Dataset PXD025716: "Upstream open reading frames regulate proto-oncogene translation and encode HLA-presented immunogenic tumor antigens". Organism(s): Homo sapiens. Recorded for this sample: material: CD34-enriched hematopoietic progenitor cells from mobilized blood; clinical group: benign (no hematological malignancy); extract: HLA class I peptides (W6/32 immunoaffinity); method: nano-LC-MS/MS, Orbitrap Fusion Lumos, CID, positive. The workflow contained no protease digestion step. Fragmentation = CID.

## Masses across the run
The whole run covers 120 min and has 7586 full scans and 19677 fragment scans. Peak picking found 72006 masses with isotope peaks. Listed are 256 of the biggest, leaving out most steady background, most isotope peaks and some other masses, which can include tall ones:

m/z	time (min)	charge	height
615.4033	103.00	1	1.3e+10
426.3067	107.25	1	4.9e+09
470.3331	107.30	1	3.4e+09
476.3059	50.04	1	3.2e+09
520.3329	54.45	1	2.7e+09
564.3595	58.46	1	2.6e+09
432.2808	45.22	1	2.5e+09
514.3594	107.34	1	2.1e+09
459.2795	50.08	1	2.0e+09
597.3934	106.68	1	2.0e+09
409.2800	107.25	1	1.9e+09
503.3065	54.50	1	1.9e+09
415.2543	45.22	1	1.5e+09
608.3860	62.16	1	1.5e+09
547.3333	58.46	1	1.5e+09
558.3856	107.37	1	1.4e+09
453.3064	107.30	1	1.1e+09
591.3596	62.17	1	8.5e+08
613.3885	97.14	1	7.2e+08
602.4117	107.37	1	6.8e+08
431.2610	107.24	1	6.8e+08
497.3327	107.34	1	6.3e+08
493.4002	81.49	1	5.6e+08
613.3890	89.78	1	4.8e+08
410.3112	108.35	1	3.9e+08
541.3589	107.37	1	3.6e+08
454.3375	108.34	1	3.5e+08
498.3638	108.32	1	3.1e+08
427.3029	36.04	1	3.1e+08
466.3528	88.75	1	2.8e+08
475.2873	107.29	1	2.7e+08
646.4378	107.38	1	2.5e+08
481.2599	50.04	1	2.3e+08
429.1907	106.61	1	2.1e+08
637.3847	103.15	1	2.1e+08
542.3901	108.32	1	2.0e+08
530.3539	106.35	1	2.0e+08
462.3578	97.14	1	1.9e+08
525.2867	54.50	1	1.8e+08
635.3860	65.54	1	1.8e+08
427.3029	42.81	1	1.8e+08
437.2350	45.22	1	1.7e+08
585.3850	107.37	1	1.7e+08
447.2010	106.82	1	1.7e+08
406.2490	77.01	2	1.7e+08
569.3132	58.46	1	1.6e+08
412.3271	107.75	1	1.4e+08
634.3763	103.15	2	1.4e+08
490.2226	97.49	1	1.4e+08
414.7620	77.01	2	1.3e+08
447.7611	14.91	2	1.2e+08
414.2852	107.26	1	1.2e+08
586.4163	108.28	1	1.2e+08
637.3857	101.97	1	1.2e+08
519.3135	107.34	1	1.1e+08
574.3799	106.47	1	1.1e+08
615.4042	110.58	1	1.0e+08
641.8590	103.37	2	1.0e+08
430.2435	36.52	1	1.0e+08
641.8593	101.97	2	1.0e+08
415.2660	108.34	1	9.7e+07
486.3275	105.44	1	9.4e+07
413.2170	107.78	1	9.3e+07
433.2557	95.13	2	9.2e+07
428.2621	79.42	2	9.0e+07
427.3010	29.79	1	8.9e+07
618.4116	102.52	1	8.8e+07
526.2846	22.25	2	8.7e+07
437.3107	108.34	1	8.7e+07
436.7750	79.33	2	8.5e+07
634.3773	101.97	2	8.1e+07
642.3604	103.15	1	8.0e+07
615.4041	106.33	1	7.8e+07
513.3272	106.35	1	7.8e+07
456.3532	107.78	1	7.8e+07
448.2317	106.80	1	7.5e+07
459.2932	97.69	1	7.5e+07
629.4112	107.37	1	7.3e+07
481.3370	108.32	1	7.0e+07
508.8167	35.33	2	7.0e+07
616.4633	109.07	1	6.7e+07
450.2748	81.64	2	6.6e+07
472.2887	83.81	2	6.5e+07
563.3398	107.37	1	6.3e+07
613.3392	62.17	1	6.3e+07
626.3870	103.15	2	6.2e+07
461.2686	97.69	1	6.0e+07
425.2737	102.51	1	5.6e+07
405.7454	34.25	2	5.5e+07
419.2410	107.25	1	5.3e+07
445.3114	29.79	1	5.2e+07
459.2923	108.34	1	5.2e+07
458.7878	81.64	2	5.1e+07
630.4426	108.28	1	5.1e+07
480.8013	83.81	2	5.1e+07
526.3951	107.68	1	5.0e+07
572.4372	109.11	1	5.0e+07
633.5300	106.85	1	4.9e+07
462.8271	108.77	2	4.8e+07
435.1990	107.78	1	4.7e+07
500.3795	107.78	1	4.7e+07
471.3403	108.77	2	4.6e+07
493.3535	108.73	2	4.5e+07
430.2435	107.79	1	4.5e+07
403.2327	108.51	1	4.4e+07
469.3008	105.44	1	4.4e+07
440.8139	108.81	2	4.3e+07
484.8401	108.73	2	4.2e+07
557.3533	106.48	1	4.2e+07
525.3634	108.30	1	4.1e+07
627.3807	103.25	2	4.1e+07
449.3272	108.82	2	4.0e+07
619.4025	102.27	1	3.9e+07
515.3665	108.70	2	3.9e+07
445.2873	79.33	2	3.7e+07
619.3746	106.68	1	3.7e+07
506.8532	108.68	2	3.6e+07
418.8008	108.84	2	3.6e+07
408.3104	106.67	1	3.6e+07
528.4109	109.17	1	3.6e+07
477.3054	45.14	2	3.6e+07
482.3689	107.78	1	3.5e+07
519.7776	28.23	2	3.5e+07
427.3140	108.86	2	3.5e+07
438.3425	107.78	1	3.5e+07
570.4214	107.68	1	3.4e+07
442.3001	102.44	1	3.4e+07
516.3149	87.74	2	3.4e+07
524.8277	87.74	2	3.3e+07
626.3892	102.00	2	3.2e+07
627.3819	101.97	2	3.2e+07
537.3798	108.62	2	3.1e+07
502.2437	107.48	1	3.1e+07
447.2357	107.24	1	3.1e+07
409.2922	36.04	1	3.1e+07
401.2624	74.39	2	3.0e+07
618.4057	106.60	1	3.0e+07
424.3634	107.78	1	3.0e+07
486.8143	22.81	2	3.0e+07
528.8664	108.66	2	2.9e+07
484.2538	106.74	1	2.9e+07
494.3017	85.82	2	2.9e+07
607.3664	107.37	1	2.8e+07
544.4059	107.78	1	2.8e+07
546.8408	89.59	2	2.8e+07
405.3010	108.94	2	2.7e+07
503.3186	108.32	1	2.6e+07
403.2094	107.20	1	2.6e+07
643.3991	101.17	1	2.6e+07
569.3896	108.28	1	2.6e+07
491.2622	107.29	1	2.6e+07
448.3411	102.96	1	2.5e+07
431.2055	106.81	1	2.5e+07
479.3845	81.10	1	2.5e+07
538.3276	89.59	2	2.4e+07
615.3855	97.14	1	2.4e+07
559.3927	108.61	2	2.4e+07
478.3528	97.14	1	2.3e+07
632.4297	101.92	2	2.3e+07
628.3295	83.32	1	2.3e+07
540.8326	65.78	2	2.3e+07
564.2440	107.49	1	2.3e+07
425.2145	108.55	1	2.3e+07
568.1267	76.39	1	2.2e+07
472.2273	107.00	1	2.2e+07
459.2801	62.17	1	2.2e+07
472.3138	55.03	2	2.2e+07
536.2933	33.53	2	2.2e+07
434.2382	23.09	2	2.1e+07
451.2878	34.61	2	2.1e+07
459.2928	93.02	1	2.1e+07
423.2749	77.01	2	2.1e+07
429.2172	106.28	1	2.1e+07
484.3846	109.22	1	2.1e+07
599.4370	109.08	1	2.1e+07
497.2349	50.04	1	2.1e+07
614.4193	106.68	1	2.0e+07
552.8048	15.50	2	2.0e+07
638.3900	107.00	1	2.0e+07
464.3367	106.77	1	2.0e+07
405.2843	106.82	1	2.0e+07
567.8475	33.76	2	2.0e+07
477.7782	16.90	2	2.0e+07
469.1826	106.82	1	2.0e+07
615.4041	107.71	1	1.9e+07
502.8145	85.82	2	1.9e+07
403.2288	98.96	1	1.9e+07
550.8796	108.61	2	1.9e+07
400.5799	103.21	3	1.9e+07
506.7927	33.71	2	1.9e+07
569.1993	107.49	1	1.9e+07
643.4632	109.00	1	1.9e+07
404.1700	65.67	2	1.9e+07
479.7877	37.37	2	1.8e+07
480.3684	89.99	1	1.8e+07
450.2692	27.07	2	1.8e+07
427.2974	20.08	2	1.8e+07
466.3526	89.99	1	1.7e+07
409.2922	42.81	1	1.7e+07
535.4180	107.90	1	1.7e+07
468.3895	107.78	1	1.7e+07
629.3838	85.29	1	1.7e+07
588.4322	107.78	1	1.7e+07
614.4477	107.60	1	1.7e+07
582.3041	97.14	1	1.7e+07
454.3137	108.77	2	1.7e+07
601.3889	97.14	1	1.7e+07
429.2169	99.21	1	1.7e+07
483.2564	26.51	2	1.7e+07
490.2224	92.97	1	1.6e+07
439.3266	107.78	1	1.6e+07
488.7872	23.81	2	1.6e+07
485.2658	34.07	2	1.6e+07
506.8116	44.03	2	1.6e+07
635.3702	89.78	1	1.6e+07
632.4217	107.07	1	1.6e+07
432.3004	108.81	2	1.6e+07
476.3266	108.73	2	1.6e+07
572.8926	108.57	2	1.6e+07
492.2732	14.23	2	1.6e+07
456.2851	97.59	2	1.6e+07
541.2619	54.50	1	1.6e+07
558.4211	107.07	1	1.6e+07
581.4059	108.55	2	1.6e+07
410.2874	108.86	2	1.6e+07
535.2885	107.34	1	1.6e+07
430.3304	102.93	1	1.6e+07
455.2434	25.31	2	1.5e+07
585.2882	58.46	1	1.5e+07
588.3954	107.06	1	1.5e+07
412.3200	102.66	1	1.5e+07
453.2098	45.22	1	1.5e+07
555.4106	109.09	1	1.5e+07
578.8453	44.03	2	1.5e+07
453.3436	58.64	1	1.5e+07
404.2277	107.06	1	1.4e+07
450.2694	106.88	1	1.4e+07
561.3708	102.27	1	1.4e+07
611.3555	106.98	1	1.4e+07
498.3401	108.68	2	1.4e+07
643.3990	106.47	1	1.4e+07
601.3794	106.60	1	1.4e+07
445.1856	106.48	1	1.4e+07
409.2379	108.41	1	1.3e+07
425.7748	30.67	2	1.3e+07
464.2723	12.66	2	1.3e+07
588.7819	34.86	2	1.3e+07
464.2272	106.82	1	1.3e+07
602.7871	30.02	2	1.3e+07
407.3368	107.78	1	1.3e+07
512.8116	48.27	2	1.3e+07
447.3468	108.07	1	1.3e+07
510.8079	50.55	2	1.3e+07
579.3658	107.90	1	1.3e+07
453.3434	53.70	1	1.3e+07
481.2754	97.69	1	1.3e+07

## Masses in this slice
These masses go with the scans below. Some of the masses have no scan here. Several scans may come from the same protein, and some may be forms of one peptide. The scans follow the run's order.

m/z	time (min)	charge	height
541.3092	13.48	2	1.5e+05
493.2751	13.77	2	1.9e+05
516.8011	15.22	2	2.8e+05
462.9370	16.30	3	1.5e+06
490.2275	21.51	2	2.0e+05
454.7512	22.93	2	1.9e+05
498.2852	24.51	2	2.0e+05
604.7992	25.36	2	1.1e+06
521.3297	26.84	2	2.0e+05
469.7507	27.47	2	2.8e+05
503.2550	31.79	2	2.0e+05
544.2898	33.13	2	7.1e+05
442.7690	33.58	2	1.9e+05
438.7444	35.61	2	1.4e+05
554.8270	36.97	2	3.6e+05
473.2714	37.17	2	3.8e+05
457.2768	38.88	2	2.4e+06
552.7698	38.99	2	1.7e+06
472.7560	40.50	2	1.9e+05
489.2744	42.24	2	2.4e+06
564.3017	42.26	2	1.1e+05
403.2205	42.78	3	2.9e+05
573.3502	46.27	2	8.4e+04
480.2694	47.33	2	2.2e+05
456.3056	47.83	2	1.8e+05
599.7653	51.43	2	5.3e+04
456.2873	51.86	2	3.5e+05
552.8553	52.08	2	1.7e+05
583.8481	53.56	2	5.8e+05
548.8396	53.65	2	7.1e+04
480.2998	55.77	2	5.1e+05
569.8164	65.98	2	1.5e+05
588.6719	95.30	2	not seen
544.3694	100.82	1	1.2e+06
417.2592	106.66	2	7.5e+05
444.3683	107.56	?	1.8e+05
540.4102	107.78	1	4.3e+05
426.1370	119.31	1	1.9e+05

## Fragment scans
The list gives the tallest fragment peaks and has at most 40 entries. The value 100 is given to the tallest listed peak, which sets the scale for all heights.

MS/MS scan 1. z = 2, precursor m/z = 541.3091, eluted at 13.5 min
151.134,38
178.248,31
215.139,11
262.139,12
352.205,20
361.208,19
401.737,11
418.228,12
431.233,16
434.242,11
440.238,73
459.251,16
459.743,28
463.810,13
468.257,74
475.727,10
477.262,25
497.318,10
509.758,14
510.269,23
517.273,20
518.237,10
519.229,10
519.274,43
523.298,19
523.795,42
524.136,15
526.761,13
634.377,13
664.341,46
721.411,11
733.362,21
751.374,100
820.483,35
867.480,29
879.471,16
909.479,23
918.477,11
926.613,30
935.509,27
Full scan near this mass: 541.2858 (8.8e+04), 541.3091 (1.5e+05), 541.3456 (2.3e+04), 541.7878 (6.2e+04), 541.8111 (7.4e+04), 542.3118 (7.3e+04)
Peptide: RILNHSVDK (prob. 60%); else RIINHSVDK (prob. 35%)
Source protein: Chromodomain-helicase-DNA-binding protein 4 (CHD4, Q14839) (or a close relative)
Peaks accounted for, assuming the first: 262.14 is y2 | 361.21 is y3 | 497.32 is b4 | 634.38 is b5 | 721.41 is b6 | 820.48 is b7 | 935.51 is b8 | 468.26 is b8++ | 352.21 is b6-H2O++ | 401.74 is b7-H2O++ | 918.48 is b8-NH3 | 459.25 is b8-H2O++ | 459.74 is b8-NH3++

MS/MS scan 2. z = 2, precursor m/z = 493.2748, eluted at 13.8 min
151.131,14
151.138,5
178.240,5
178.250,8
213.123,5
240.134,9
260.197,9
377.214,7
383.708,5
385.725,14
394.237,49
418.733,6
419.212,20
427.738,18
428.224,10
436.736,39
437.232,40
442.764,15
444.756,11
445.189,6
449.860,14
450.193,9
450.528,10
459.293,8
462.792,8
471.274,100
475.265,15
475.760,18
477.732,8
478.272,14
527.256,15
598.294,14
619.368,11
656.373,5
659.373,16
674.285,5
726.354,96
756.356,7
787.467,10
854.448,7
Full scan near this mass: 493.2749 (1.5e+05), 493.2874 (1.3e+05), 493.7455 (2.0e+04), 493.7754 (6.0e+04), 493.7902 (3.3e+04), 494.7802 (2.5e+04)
Peptide: SPRGEAQKL (prob. 99%)
Source protein: Msx2-interacting protein (SPEN, Q96T58)
Peaks accounted for: 260.20 is y2 | 459.29 is y4 | 527.26 is b5 | 598.29 is b6 | 726.35 is b7 | 854.45 is b8 | 419.21 is b8-NH3++

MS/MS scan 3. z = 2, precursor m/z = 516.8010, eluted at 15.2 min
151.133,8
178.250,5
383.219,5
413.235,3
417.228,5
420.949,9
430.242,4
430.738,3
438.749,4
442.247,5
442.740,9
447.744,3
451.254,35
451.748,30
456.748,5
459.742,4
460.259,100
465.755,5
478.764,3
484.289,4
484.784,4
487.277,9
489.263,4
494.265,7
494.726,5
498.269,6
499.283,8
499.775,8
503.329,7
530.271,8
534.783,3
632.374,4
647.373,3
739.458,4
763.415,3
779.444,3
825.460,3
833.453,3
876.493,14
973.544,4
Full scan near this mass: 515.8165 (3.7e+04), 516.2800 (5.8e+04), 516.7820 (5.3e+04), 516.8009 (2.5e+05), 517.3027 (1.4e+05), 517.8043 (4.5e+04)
Peptide: RPFEKSRL (prob. 99%)
Source protein: Small ribosomal subunit protein uS4 (RPS9, P46781)
Peaks accounted for: 503.33 is y4 | 632.37 is y5 | 779.44 is y6 | 876.49 is y7 | 438.75 is y7++ | 530.27 is b4 | 451.25 is b7++ | 383.22 is b3-H2O | 442.25 is b7-H2O++ | 442.74 is b7-NH3++

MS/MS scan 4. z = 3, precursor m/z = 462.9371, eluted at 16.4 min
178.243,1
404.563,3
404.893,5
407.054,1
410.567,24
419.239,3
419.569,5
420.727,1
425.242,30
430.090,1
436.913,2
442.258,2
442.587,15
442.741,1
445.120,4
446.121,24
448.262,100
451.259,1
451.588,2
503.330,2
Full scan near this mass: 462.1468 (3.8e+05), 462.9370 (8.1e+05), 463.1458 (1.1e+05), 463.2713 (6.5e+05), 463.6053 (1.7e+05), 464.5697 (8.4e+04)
Peptide: TPRRPFEKSRL (prob. 60%); else something unlisted (prob. 40%)
Source protein: Small ribosomal subunit protein uS4 (RPS9, P46781), if the peptide is right
Peaks accounted for: 503.33 is y4 | 442.74 is b7++

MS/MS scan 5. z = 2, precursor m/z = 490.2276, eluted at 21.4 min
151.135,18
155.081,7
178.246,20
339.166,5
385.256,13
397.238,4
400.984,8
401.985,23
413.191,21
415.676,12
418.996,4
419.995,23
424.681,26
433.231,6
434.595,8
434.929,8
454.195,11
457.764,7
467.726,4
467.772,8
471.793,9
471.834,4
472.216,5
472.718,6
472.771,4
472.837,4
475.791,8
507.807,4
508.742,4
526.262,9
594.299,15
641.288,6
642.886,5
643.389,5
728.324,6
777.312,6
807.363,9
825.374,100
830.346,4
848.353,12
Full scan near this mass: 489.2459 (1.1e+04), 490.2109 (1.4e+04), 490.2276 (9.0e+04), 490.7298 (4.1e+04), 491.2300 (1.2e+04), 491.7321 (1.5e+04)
Peptide: GPPSDGHEAL (prob. 99%)
Source protein: TRIO and F-actin-binding protein (TRIOBP, Q9H2D6)
Peaks accounted for: 526.26 is y5 | 641.29 is y6 | 728.32 is y7 | 825.37 is y8 | 413.19 is y8++ | 155.08 is b2 | 339.17 is b4 | 454.20 is b5 | 777.31 is b8 | 848.35 is b9 | 424.68 is b9++ | 807.36 is y8-H2O | 830.35 is b9-H2O | 415.68 is b9-H2O++

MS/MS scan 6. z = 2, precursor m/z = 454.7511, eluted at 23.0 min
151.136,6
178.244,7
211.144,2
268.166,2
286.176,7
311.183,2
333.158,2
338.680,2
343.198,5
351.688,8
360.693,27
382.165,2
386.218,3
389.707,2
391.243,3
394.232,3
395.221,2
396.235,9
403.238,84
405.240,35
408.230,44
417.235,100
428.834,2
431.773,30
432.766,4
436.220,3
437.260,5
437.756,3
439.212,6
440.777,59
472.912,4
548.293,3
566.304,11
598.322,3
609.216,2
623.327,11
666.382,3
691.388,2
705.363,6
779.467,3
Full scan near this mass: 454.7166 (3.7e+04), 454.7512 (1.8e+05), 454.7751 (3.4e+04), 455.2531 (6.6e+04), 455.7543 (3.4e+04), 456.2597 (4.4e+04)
Peptide: GPRGPTGPIG (prob. 99%)
Source protein: Collagen alpha-1(III) chain (COL3A1, P02461)
Peaks accounted for: 286.18 is y3 | 343.20 is y4 | 598.32 is y7 | 311.18 is b3 | 566.30 is b6 | 623.33 is b7 | 360.69 is b8++ | 417.24 is b9++ | 268.17 is y3-H2O | 548.29 is b6-H2O | 351.69 is b8-H2O++ | 408.23 is b9-H2O++ | 211.14 is int PI

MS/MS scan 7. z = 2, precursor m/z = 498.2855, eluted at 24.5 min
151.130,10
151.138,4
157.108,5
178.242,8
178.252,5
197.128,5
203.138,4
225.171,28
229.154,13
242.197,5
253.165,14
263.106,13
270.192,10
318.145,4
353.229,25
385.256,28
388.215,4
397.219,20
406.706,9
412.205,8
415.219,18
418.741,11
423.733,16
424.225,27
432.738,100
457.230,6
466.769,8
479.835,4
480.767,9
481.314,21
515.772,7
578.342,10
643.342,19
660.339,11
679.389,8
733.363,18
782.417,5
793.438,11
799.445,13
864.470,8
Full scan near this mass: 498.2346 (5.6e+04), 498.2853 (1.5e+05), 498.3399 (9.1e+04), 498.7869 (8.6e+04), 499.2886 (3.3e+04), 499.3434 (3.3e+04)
Peptide: PVRPQTNAL (prob. 99%)
Source protein: Clathrin interactor 1 (CLINT1, Q14677)
Peaks accounted for: 203.14 is y2 | 643.34 is y6 | 799.45 is y7 | 197.13 is b2 | 353.23 is b3 | 578.34 is b5 | 679.39 is b6 | 793.44 is b7 | 397.22 is b7++ | 864.47 is b8 | 432.74 is b8++ | 782.42 is y7-NH3 | 388.22 is b7-H2O++ | 423.73 is b8-H2O++ | 424.23 is b8-NH3++

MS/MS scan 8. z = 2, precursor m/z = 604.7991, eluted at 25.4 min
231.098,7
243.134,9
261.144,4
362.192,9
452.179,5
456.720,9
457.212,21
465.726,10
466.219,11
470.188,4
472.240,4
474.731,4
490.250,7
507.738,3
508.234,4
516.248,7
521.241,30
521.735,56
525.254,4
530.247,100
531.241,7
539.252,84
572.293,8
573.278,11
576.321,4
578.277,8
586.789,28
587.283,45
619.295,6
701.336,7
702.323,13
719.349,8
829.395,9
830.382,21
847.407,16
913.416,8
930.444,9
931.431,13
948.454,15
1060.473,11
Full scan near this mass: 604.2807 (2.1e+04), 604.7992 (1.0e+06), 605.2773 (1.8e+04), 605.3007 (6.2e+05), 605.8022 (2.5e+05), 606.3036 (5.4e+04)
Peptide: QPHQVEQTEL (prob. 99%)
Source protein: Caprin-1 (CAPRIN1, Q14444)
Peaks accounted for: 261.14 is y2 | 362.19 is y3 | 490.25 is y4 | 619.30 is y5 | 719.35 is b6 | 847.41 is b7 | 948.45 is b8 | 474.73 is b8++ | 539.25 is b9++ | 243.13 is y2-H2O | 472.24 is y4-H2O | 572.29 is b5-H2O | 573.28 is b5-NH3 | 701.34 is b6-H2O | 702.32 is b6-NH3 | 829.40 is b7-H2O | 830.38 is b7-NH3 | 930.44 is b8-H2O | 931.43 is b8-NH3 | 465.73 is b8-H2O++ | 466.22 is b8-NH3++ | 1060.47 is b9-NH3 | 530.25 is b9-H2O++ | 231.10 is int TE

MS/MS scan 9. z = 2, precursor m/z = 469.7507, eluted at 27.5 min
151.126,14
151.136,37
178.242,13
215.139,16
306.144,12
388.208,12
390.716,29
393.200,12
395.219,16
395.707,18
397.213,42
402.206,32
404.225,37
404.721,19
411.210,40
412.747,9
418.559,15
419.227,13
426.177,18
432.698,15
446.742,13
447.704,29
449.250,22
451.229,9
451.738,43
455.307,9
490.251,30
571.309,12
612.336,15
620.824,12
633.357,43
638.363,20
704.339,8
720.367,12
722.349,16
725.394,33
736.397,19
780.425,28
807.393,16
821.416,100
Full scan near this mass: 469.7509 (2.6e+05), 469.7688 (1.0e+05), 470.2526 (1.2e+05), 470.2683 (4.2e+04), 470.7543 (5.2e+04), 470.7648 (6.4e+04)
Peptide: TPIHPSSSL (prob. 90%)
Source protein: Endothelial transcription factor GATA-2 (GATA2, P23769)
Peaks accounted for: 393.20 is y4 | 490.25 is y5 | 419.23 is y8++ | 449.25 is b4 | 720.37 is b7 | 807.39 is b8

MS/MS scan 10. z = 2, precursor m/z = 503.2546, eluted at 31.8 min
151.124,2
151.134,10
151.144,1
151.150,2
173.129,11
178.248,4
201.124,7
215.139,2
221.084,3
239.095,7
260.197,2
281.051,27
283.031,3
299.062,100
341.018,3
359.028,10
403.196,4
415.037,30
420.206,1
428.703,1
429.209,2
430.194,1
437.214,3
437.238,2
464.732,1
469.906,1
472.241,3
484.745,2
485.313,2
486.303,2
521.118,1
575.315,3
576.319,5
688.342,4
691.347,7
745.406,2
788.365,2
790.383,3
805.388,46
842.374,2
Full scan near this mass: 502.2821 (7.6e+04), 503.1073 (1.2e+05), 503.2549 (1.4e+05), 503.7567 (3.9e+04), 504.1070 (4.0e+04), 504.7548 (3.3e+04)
Peptide: SLNDANMLK (prob. 99%)
Source protein: Unconventional myosin-Vc (MYO5C, Q9NQX4)
Peaks accounted for: 260.20 is y2 | 576.32 is y5 | 691.35 is y6 | 805.39 is y7 | 403.20 is y7++ | 201.12 is b2 | 430.19 is b4 | 788.37 is y7-NH3 | 842.37 is b8-NH3 | 173.13 is a2

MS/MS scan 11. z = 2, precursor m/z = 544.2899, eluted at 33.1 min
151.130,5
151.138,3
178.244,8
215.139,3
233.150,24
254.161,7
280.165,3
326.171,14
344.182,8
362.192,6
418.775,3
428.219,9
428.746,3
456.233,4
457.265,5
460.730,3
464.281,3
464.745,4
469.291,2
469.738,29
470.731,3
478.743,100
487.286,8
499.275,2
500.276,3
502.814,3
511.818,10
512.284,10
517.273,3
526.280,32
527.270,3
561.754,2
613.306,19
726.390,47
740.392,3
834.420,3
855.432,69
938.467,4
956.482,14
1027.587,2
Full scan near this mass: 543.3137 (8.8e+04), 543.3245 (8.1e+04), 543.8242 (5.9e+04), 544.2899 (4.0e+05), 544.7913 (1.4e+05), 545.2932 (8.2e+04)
Peptide: RPNSSALETL (prob. 99%)
Source protein: Serine/threonine-protein kinase 10 (STK10, O94804)
Peaks accounted for: 233.15 is y2 | 362.19 is y3 | 834.42 is y8 | 254.16 is b2 | 613.31 is b6 | 726.39 is b7 | 855.43 is b8 | 428.22 is b8++ | 956.48 is b9 | 478.74 is b9++ | 215.14 is y2-H2O | 344.18 is y3-H2O | 457.27 is y4-H2O | 938.47 is b9-H2O | 469.74 is b9-H2O++

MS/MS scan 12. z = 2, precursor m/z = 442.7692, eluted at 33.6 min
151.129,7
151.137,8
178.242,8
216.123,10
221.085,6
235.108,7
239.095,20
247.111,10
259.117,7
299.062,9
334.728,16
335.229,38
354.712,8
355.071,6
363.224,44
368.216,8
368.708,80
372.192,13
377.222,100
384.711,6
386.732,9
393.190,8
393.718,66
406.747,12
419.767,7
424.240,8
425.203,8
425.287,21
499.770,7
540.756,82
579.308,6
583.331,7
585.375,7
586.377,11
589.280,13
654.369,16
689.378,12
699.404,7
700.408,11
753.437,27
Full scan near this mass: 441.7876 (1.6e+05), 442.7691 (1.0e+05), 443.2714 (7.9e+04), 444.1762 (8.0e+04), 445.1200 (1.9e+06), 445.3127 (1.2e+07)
Peptide: GARLGQAVL (prob. 75%); else GRGLAQAVL (prob. 5%); else something unlisted (prob. 20%)
Source protein: Exostosin-2 (EXT2, Q93063), if the peptide is right
Peaks accounted for, assuming the first: 583.33 is b6 | 654.37 is b7 | 753.44 is b8 | 377.22 is b8++ | 368.22 is b8-H2O++ | 368.71 is b8-NH3++

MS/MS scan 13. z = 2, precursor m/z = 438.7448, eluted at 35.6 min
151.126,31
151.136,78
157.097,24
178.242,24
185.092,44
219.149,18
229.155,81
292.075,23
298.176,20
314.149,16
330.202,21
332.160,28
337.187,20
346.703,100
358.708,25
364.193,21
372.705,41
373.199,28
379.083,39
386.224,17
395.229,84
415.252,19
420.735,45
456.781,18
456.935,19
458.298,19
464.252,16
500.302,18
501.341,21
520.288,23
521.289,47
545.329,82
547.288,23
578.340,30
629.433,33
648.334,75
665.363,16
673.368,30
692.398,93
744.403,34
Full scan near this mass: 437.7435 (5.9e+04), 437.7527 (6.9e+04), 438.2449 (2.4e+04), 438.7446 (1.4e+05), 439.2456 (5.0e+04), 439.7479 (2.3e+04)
Peptide: SPFSKTPL (prob. 99%)
Source protein: Endothelial transcription factor GATA-2 (GATA2, P23769)
Peaks accounted for: 229.16 is y2 | 330.20 is y3 | 458.30 is y4 | 545.33 is y5 | 692.40 is y6 | 346.70 is y6++ | 395.23 is y7++ | 185.09 is b2 | 332.16 is b3 | 547.29 is b5 | 648.33 is b6 | 373.20 is b7++ | 386.22 is y7-H2O++ | 314.15 is b3-H2O | 364.19 is b7-H2O++ | 157.10 is a2 | 464.25 is int FSKT

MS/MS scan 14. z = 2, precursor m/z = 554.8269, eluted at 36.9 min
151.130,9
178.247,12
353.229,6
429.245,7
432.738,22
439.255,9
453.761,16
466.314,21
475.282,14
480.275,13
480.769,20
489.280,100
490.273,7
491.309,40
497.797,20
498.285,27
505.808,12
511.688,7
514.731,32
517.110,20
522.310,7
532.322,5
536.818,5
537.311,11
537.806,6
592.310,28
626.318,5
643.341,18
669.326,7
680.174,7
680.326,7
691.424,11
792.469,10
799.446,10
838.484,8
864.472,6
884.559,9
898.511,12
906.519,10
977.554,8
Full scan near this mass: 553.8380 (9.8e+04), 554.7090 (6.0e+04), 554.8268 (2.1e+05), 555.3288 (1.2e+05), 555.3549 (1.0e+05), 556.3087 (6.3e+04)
Against scan 7, the neutral mass is about 113.08 Da heavier. Recurring here: scan 7's y6 and y7. Shifted by that mass, divided by the ion's charge: scan 7's b3 to 466.31 (b4 here), b5 to 691.42 (b6 here), b6 to 792.47 (b7 here), b7 to 906.52 (b8 here), b7++ to 453.76 (b8++ here).
Peptide: LPVRPQTNAL (prob. 99%)
Source protein: Clathrin interactor 1 (CLINT1, Q14677)
Peaks accounted for: 643.34 is y6 | 799.45 is y7 | 898.51 is y8 | 498.29 is y9++ | 466.31 is b4 | 691.42 is b6 | 792.47 is b7 | 906.52 is b8 | 453.76 is b8++ | 977.55 is b9 | 489.28 is b9++ | 626.32 is y6-NH3 | 480.28 is b9-H2O++ | 480.77 is b9-NH3++ | 353.23 is int PVR

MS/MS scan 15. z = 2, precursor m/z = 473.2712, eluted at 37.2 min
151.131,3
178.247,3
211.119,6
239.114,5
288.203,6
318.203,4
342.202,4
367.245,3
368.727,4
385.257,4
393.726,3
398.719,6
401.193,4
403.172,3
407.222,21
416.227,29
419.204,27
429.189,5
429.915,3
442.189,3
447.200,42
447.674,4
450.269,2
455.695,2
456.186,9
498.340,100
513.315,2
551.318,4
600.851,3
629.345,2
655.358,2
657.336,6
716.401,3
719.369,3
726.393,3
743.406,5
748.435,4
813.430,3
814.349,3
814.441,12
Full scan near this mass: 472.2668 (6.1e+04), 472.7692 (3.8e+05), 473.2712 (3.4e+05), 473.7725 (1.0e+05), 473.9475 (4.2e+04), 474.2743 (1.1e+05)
Peptide: SLRGVTEAI (prob. 90%)
Source protein: CLIP-associating protein 1 (CLASP1, Q7Z460) (or a close relative)
Peaks accounted for: 513.32 is b5 | 743.41 is b7 | 814.44 is b8 | 726.39 is b7-NH3 | 398.72 is b8-H2O++

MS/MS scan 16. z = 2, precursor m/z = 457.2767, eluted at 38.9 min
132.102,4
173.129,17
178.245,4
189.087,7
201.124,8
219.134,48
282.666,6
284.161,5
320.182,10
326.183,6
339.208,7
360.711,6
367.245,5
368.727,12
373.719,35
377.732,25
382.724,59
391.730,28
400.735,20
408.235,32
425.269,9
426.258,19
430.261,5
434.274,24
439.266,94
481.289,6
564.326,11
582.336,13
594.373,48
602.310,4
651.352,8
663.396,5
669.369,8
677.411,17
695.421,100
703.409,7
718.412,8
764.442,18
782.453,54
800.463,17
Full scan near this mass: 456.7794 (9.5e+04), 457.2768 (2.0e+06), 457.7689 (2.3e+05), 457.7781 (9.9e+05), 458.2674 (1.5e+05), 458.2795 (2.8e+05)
Peptide: LPRGGLTSI (prob. 99%)
Source protein: DENN domain-containing protein 3 (DENND3, A2RUS2)
Peaks accounted for: 132.10 is y1 | 219.13 is y2 | 320.18 is y3 | 703.41 is y7 | 800.46 is y8 | 400.74 is y8++ | 367.25 is b3 | 481.29 is b5 | 594.37 is b6 | 695.42 is b7 | 782.45 is b8 | 391.73 is b8++ | 201.12 is y2-H2O | 677.41 is b7-H2O | 339.21 is b7-H2O++ | 764.44 is b8-H2O | 382.72 is b8-H2O++ | 189.09 is int TS | 582.34 is int PRGGLT

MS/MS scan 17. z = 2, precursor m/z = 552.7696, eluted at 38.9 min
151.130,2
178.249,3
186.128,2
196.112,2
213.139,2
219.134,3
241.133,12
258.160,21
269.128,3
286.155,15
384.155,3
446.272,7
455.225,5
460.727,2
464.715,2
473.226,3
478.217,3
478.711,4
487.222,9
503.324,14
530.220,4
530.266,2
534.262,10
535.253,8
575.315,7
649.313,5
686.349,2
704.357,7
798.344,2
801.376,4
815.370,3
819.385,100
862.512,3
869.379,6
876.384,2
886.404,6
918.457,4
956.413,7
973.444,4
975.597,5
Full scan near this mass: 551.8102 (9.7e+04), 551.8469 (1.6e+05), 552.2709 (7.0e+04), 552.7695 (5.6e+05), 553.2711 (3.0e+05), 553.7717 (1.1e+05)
Peptide: WVDEERASL (prob. 99%)
Source protein: Protein LYRIC (MTDH, Q86UE4)
Peaks accounted for: 219.13 is y2 | 446.27 is y4 | 575.32 is y5 | 704.36 is y6 | 819.39 is y7 | 918.46 is y8 | 286.16 is b2 | 530.22 is b4 | 815.37 is b6 | 886.40 is b7 | 973.44 is b8 | 487.22 is b8++ | 686.35 is y6-H2O | 801.38 is y7-H2O | 798.34 is b6-NH3 | 869.38 is b7-NH3 | 956.41 is b8-NH3 | 478.22 is b8-H2O++ | 478.71 is b8-NH3++ | 258.16 is a2

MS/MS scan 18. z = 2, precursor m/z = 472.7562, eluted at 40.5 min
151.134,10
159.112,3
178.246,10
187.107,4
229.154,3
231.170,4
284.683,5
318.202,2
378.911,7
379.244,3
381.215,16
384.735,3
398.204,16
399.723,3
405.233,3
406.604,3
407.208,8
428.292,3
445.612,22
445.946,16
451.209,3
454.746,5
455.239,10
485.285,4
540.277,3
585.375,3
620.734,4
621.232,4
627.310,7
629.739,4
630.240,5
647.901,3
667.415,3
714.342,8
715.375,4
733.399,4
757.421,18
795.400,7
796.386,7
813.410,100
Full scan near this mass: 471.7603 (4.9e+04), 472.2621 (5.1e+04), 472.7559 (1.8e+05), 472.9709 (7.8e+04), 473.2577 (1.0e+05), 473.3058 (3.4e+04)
Peptide: LPSQNSSVL (prob. 60%); else TPGNLGSSVL (prob. 25%); else something unlisted (prob. 15%)
Peaks accounted for, assuming the first: 231.17 is y2 | 318.20 is y3 | 405.23 is y4 | 540.28 is b5 | 627.31 is b6 | 714.34 is b7 | 813.41 is b8 | 795.40 is b8-H2O | 796.39 is b8-NH3 | 159.11 is int SV-CO | 187.11 is int SV

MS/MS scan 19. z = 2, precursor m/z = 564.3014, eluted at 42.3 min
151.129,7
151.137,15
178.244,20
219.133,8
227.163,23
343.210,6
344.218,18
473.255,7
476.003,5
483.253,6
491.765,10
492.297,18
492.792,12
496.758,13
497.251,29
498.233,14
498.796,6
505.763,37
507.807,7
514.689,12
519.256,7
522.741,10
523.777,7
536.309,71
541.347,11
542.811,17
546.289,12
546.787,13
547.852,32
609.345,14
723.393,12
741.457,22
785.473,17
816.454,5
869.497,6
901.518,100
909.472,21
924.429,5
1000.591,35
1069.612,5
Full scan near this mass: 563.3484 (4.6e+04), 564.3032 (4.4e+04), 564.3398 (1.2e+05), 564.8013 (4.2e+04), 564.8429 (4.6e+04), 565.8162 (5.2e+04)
Peptide: NPRQINWTV (prob. 99%)
Source protein: Large ribosomal subunit protein eL24 (RPL24, P83731)
Peaks accounted for: 219.13 is y2 | 519.26 is y4 | 609.35 is b5 | 723.39 is b6 | 909.47 is b7 | 505.76 is b8++ | 496.76 is b8-H2O++ | 497.25 is b8-NH3++

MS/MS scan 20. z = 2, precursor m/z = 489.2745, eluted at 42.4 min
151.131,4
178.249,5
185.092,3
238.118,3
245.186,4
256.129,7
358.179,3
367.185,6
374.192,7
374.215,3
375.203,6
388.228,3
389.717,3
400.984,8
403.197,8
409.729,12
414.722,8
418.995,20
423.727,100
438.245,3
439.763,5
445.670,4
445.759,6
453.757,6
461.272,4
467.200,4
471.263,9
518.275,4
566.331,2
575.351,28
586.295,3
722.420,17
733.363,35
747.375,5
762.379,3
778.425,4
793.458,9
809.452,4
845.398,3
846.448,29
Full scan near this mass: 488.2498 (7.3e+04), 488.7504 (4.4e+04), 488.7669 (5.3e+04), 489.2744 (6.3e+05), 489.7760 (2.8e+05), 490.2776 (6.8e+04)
Peptide: SPAFSTRVL (prob. 90%)
Source protein: Staphylococcal nuclease domain-containing protein 1 (SND1, Q7KZF4)
Peaks accounted for: 575.35 is y5 | 722.42 is y6 | 793.46 is y7 | 445.76 is y8++ | 185.09 is b2 | 256.13 is b3 | 403.20 is b4 | 747.38 is b7 | 374.19 is b7++ | 846.45 is b8 | 423.73 is b8++ | 388.23 is y7-H2O++ | 238.12 is b3-H2O | 414.72 is b8-H2O++ | 375.20 is a4

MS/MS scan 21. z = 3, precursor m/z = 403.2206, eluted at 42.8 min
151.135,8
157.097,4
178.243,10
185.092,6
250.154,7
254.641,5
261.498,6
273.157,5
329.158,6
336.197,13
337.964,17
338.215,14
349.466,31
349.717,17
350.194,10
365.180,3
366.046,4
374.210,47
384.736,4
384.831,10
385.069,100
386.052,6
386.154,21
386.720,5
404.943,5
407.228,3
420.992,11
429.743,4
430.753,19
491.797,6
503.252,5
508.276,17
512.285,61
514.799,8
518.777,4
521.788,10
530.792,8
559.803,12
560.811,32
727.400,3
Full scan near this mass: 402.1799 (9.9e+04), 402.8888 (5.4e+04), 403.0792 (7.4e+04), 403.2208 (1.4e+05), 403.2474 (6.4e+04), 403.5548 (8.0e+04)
Peptide: SPYPRVKVDF (prob. 99%)
Source protein: Glutamine-dependent NAD(+) synthetase (NADSYN1, Q6IA69)
Peaks accounted for: 508.28 is y4 | 254.64 is y4++ | 430.75 is y7++ | 512.29 is y8++ | 560.81 is y9++ | 374.21 is y9+++ | 185.09 is b2 | 521.79 is b9++ | 157.10 is a2

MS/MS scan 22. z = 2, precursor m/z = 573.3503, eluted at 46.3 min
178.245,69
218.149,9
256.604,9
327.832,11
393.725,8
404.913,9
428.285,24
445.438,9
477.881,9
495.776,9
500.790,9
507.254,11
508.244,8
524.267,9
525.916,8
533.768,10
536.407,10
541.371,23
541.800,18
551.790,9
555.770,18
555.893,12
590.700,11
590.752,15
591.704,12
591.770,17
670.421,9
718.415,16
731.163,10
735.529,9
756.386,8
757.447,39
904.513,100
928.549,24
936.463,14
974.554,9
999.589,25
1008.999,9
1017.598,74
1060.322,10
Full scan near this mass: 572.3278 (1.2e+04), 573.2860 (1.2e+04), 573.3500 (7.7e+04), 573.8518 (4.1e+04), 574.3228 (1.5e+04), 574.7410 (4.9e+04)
Peptide: KLFSELPLAK (prob. 99%)
Source protein: Small ribosomal subunit protein mS33 (MRPS33, Q9Y291)
Peaks accounted for: 218.15 is y2 | 428.29 is y4 | 541.37 is y5 | 670.42 is y6 | 757.45 is y7 | 904.51 is y8 | 1017.60 is y9 | 718.42 is b6 | 928.55 is b8 | 999.59 is b9 | 500.79 is y9-NH3++

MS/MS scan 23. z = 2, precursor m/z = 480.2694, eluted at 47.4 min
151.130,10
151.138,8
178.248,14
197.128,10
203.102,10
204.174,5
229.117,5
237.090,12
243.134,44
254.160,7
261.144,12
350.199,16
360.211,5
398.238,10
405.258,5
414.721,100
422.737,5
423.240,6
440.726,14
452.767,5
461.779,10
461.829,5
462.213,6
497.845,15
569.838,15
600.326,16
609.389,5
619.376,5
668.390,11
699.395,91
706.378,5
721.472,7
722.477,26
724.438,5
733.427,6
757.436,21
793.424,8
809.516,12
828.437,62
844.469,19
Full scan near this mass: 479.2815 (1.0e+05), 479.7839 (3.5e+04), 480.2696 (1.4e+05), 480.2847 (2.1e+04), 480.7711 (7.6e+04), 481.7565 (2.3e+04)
Peptide: RPGFAAVEL (prob. 99%)
Source protein: Tyrosine-protein kinase SYK (SYK, P43405)
Peaks accounted for: 261.14 is y2 | 360.21 is y3 | 706.38 is y7 | 254.16 is b2 | 600.33 is b6 | 699.40 is b7 | 350.20 is b7++ | 828.44 is b8 | 414.72 is b8++ | 243.13 is y2-H2O | 229.12 is int VE

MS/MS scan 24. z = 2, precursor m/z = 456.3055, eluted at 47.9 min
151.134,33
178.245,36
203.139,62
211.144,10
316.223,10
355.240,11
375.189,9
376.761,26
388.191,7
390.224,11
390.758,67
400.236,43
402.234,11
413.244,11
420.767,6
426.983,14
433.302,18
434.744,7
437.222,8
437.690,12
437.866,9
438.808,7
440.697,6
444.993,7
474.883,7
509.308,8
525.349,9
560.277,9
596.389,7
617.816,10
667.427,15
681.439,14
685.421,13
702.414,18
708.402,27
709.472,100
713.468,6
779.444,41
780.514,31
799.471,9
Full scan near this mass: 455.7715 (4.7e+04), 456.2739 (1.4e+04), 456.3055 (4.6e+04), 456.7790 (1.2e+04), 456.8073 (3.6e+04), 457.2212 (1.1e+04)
Peptide: VVRAVAIAL (prob. 85%); else ARLALALAL (prob. 10%)
Source protein: Splicing regulator ARVCF (ARVCF, O00192)
Peaks accounted for, assuming the first: 203.14 is y2 | 316.22 is y3 | 713.47 is y7 | 525.35 is b5 | 596.39 is b6 | 709.47 is b7 | 780.51 is b8 | 390.76 is b8++
Apparently also in the isolation window: VPLAQAQAL, charge 2, m/z 455.77; its peaks: 402.23 is y4 | 509.31 is b5 | 708.40 is b7 | 779.44 is b8

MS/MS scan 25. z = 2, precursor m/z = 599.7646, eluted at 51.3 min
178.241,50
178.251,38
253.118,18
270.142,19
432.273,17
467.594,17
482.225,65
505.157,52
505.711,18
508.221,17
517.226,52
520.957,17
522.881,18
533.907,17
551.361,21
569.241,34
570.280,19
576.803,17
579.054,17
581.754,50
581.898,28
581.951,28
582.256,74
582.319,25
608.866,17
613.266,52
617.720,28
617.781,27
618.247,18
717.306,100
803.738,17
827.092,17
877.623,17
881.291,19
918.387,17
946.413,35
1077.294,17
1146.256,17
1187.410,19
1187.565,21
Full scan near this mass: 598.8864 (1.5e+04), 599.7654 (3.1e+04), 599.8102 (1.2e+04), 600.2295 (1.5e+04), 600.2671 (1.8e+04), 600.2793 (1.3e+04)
Peptide: QPM[+15.9949]NVMTQSF (prob. 85%); else something unlisted (prob. 15%)
Source protein: Clathrin interactor 1 (CLINT1, Q14677)
Peaks accounted for: 253.12 is y2 | 482.23 is y4 | 613.27 is y5 | 717.31 is b6 | 946.41 is b8 | 569.24 is b5-NH3

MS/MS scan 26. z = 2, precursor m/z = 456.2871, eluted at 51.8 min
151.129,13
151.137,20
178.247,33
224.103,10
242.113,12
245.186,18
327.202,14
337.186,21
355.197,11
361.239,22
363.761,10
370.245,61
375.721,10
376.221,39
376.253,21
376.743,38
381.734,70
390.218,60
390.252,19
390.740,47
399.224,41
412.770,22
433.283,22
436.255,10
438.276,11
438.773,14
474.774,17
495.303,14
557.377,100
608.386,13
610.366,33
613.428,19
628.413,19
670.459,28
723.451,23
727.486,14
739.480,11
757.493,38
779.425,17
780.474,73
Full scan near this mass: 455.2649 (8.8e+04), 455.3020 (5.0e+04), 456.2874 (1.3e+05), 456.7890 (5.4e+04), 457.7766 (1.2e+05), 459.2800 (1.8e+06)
Peptide: GPSLVRGLL (prob. 99%)
Source protein: Transmembrane protein 201 (TMEM201, Q5SNT2)
Peaks accounted for: 245.19 is y2 | 557.38 is y5 | 670.46 is y6 | 757.49 is y7 | 242.11 is b3 | 355.20 is b4 | 610.37 is b6 | 780.47 is b8 | 390.74 is b8++ | 739.48 is y7-H2O | 370.25 is y7-H2O++ | 224.10 is b3-H2O | 337.19 is b4-H2O | 436.26 is b5-H2O | 381.73 is b8-H2O++ | 327.20 is a4

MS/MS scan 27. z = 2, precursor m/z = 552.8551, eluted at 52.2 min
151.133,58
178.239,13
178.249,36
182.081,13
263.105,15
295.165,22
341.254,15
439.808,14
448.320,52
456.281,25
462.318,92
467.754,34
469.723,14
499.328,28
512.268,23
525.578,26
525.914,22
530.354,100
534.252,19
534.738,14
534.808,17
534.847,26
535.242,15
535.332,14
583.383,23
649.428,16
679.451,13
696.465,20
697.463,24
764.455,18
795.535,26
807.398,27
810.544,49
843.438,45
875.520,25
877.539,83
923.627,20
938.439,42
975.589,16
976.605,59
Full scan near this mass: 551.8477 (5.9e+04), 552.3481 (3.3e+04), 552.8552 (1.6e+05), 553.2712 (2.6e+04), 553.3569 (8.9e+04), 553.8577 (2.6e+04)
Peptide: KVLDKLLLY (prob. 99%)
Source protein: Serrate RNA effector molecule homolog (SRRT, Q9BXP5)
Peaks accounted for: 182.08 is y1 | 295.17 is y2 | 649.43 is y5 | 764.46 is y6 | 877.54 is y7 | 976.61 is y8 | 341.25 is b3 | 456.28 is b4 | 697.46 is b6 | 810.54 is b7 | 923.63 is b8 | 462.32 is b8++ | 679.45 is b6-H2O

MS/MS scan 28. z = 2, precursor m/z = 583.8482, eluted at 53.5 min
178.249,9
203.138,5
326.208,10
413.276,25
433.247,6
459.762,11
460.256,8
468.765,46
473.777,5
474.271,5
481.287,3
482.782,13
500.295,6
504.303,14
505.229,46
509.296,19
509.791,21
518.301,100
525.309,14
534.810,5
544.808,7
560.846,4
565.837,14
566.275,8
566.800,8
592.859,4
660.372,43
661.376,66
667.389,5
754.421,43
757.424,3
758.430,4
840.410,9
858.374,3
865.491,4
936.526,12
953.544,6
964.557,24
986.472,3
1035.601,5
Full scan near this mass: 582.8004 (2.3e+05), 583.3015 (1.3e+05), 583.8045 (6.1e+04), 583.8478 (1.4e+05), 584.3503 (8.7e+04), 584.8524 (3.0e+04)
Peptide: VPRLNSSPLAL (prob. 90%)
Source protein: Signal peptide peptidase-like 2B (SPPL2B, Q8TCT7)
Peaks accounted for: 203.14 is y2 | 413.28 is y4 | 667.39 is b6 | 754.42 is b7 | 964.56 is b9 | 482.78 is b9++ | 1035.60 is b10 | 518.30 is b10++ | 953.54 is y9-NH3 | 525.31 is y10-H2O++ | 473.78 is b9-H2O++ | 474.27 is b9-NH3++ | 509.30 is b10-H2O++ | 509.79 is b10-NH3++ | 481.29 is int PRLN

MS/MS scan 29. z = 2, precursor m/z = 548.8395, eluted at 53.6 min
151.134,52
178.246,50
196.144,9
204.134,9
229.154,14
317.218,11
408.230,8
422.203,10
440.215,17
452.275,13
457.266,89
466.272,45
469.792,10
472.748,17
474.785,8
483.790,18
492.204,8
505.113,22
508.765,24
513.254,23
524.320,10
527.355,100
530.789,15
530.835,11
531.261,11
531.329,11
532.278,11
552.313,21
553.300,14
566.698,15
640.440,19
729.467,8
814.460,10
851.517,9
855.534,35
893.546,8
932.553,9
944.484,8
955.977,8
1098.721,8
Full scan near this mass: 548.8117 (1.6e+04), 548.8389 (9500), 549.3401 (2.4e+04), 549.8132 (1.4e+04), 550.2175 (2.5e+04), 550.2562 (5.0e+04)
Peptide: QLSQIPLLGK (prob. 99%)
Source protein: Protein downstream neighbor of Son (DONSON, Q9NYP3)
Peaks accounted for: 204.13 is y2 | 317.22 is y3 | 527.36 is y5 | 640.44 is y6 | 855.53 is y8 | 893.55 is b8 | 440.22 is b4-NH3 | 552.31 is b5-H2O | 553.30 is b5-NH3 | 932.55 is b9-H2O

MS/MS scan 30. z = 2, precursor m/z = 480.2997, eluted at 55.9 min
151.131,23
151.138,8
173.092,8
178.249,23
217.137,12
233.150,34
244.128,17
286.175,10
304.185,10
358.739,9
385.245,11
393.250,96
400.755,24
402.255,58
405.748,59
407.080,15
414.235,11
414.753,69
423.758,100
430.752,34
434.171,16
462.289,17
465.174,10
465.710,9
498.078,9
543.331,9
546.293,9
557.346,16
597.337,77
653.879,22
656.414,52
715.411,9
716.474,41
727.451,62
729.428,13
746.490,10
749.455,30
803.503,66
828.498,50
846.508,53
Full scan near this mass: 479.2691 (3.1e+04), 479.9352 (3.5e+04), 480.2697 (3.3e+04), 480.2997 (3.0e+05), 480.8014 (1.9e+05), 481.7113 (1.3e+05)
Peptide: IPKFAVATL (prob. 99%)
Source protein: Proteasome subunit beta type-6 (PSMB6, P28072)
Peaks accounted for: 233.15 is y2 | 304.19 is y3 | 749.46 is y7 | 846.51 is y8 | 423.76 is y8++ | 557.35 is b5 | 656.41 is b6 | 727.45 is b7 | 828.50 is b8 | 414.75 is b8++ | 286.18 is y3-H2O | 385.25 is y4-H2O | 405.75 is b8-H2O++ | 173.09 is int AT | 543.33 is int PKFAV

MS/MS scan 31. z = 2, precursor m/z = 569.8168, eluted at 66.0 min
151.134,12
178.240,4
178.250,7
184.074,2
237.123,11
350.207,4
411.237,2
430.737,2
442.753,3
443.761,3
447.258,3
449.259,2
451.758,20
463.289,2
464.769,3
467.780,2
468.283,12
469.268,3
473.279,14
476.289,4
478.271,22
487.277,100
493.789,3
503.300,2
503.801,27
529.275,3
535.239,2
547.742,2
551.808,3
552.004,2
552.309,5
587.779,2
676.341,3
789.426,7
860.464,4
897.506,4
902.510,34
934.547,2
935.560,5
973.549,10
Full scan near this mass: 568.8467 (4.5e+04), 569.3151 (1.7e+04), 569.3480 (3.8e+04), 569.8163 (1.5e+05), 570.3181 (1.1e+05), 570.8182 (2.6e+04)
Peptide: SPRSTFLLAF (prob. 99%)
Source protein: Activating molecule in BECN1-regulated autophagy protein 1 (AMBRA1, Q9C0C7)
Peaks accounted for: 237.12 is y2 | 350.21 is y3 | 463.29 is y4 | 529.28 is b5 | 676.34 is b6 | 789.43 is b7 | 902.51 is b8 | 451.76 is b8++ | 973.55 is b9 | 487.28 is b9++ | 442.75 is b8-H2O++ | 478.27 is b9-H2O++

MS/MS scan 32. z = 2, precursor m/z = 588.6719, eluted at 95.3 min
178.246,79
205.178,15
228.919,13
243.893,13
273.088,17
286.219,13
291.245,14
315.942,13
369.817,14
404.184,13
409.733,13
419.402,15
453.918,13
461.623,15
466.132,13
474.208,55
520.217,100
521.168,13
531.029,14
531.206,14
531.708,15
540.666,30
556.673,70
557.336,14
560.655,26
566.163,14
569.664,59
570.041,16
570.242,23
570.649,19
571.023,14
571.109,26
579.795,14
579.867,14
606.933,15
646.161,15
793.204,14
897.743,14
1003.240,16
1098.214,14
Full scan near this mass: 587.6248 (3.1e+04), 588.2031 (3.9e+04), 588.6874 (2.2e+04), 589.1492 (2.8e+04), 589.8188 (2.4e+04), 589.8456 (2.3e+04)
Peptide: unknown

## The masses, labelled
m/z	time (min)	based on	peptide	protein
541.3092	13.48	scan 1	RILNHSVDK (I or L uncertain)	CHD4 (or a close relative)
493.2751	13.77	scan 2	SPRGEAQKL	SPEN
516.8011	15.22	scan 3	RPFEKSRL	RPS9
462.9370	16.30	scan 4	TPRRPFEKSRL (uncertain)	RPS9, if the peptide is right
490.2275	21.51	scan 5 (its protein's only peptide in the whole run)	GPPSDGHEAL	TRIOBP (rests on one peptide)
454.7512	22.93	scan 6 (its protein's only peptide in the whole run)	GPRGPTGPIG	COL3A1 (rests on one peptide)
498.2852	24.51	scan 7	PVRPQTNAL	CLINT1
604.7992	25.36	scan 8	QPHQVEQTEL	CAPRIN1
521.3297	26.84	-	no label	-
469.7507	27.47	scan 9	TPIHPSSSL	GATA2
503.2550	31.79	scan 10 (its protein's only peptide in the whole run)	SLNDANMLK	MYO5C (rests on one peptide)
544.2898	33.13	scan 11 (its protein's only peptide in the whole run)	RPNSSALETL	STK10 (rests on one peptide)
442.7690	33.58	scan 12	GARLGQAVL (uncertain)	EXT2, if the peptide is right
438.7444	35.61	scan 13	SPFSKTPL	GATA2
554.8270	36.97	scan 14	LPVRPQTNAL	CLINT1
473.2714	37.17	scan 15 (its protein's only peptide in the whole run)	SLRGVTEAI	CLASP1 (or a close relative) (rests on one peptide)
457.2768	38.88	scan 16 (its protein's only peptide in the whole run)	LPRGGLTSI	DENND3 (rests on one peptide)
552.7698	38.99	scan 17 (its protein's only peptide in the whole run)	WVDEERASL	MTDH (rests on one peptide)
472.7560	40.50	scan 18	LPSQNSSVL (uncertain)	-
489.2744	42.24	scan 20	SPAFSTRVL	SND1
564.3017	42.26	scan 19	NPRQINWTV	RPL24
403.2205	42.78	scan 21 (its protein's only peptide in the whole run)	SPYPRVKVDF	NADSYN1 (rests on one peptide)
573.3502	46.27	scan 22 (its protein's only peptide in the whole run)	KLFSELPLAK	MRPS33 (rests on one peptide)
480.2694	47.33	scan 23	RPGFAAVEL	SYK
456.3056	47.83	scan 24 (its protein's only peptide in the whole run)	VVRAVAIAL	ARVCF (rests on one peptide)
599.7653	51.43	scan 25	QPM[+15.9949]NVMTQSF	CLINT1
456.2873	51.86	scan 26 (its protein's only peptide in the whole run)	GPSLVRGLL	TMEM201 (rests on one peptide)
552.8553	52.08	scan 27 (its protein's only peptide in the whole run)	KVLDKLLLY	SRRT (rests on one peptide)
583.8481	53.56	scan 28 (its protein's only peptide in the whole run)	VPRLNSSPLAL	SPPL2B (rests on one peptide)
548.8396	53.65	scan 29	QLSQIPLLGK	DONSON
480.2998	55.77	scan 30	IPKFAVATL	PSMB6
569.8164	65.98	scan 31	SPRSTFLLAF	AMBRA1
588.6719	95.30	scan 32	no label	-
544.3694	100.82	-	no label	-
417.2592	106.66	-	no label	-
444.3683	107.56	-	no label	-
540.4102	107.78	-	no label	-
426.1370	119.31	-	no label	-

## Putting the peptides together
- Scans 7, 14 and 25: 3 peptides of Clathrin interactor 1 (CLINT1, Q14677). These scans cover residues 514-523 and 535-544 of its 625 residues.
- Scans 9 and 13: 2 peptides of Endothelial transcription factor GATA-2 (GATA2, P23769). These scans cover residues 119-126 and 457-465 of its 480 residues.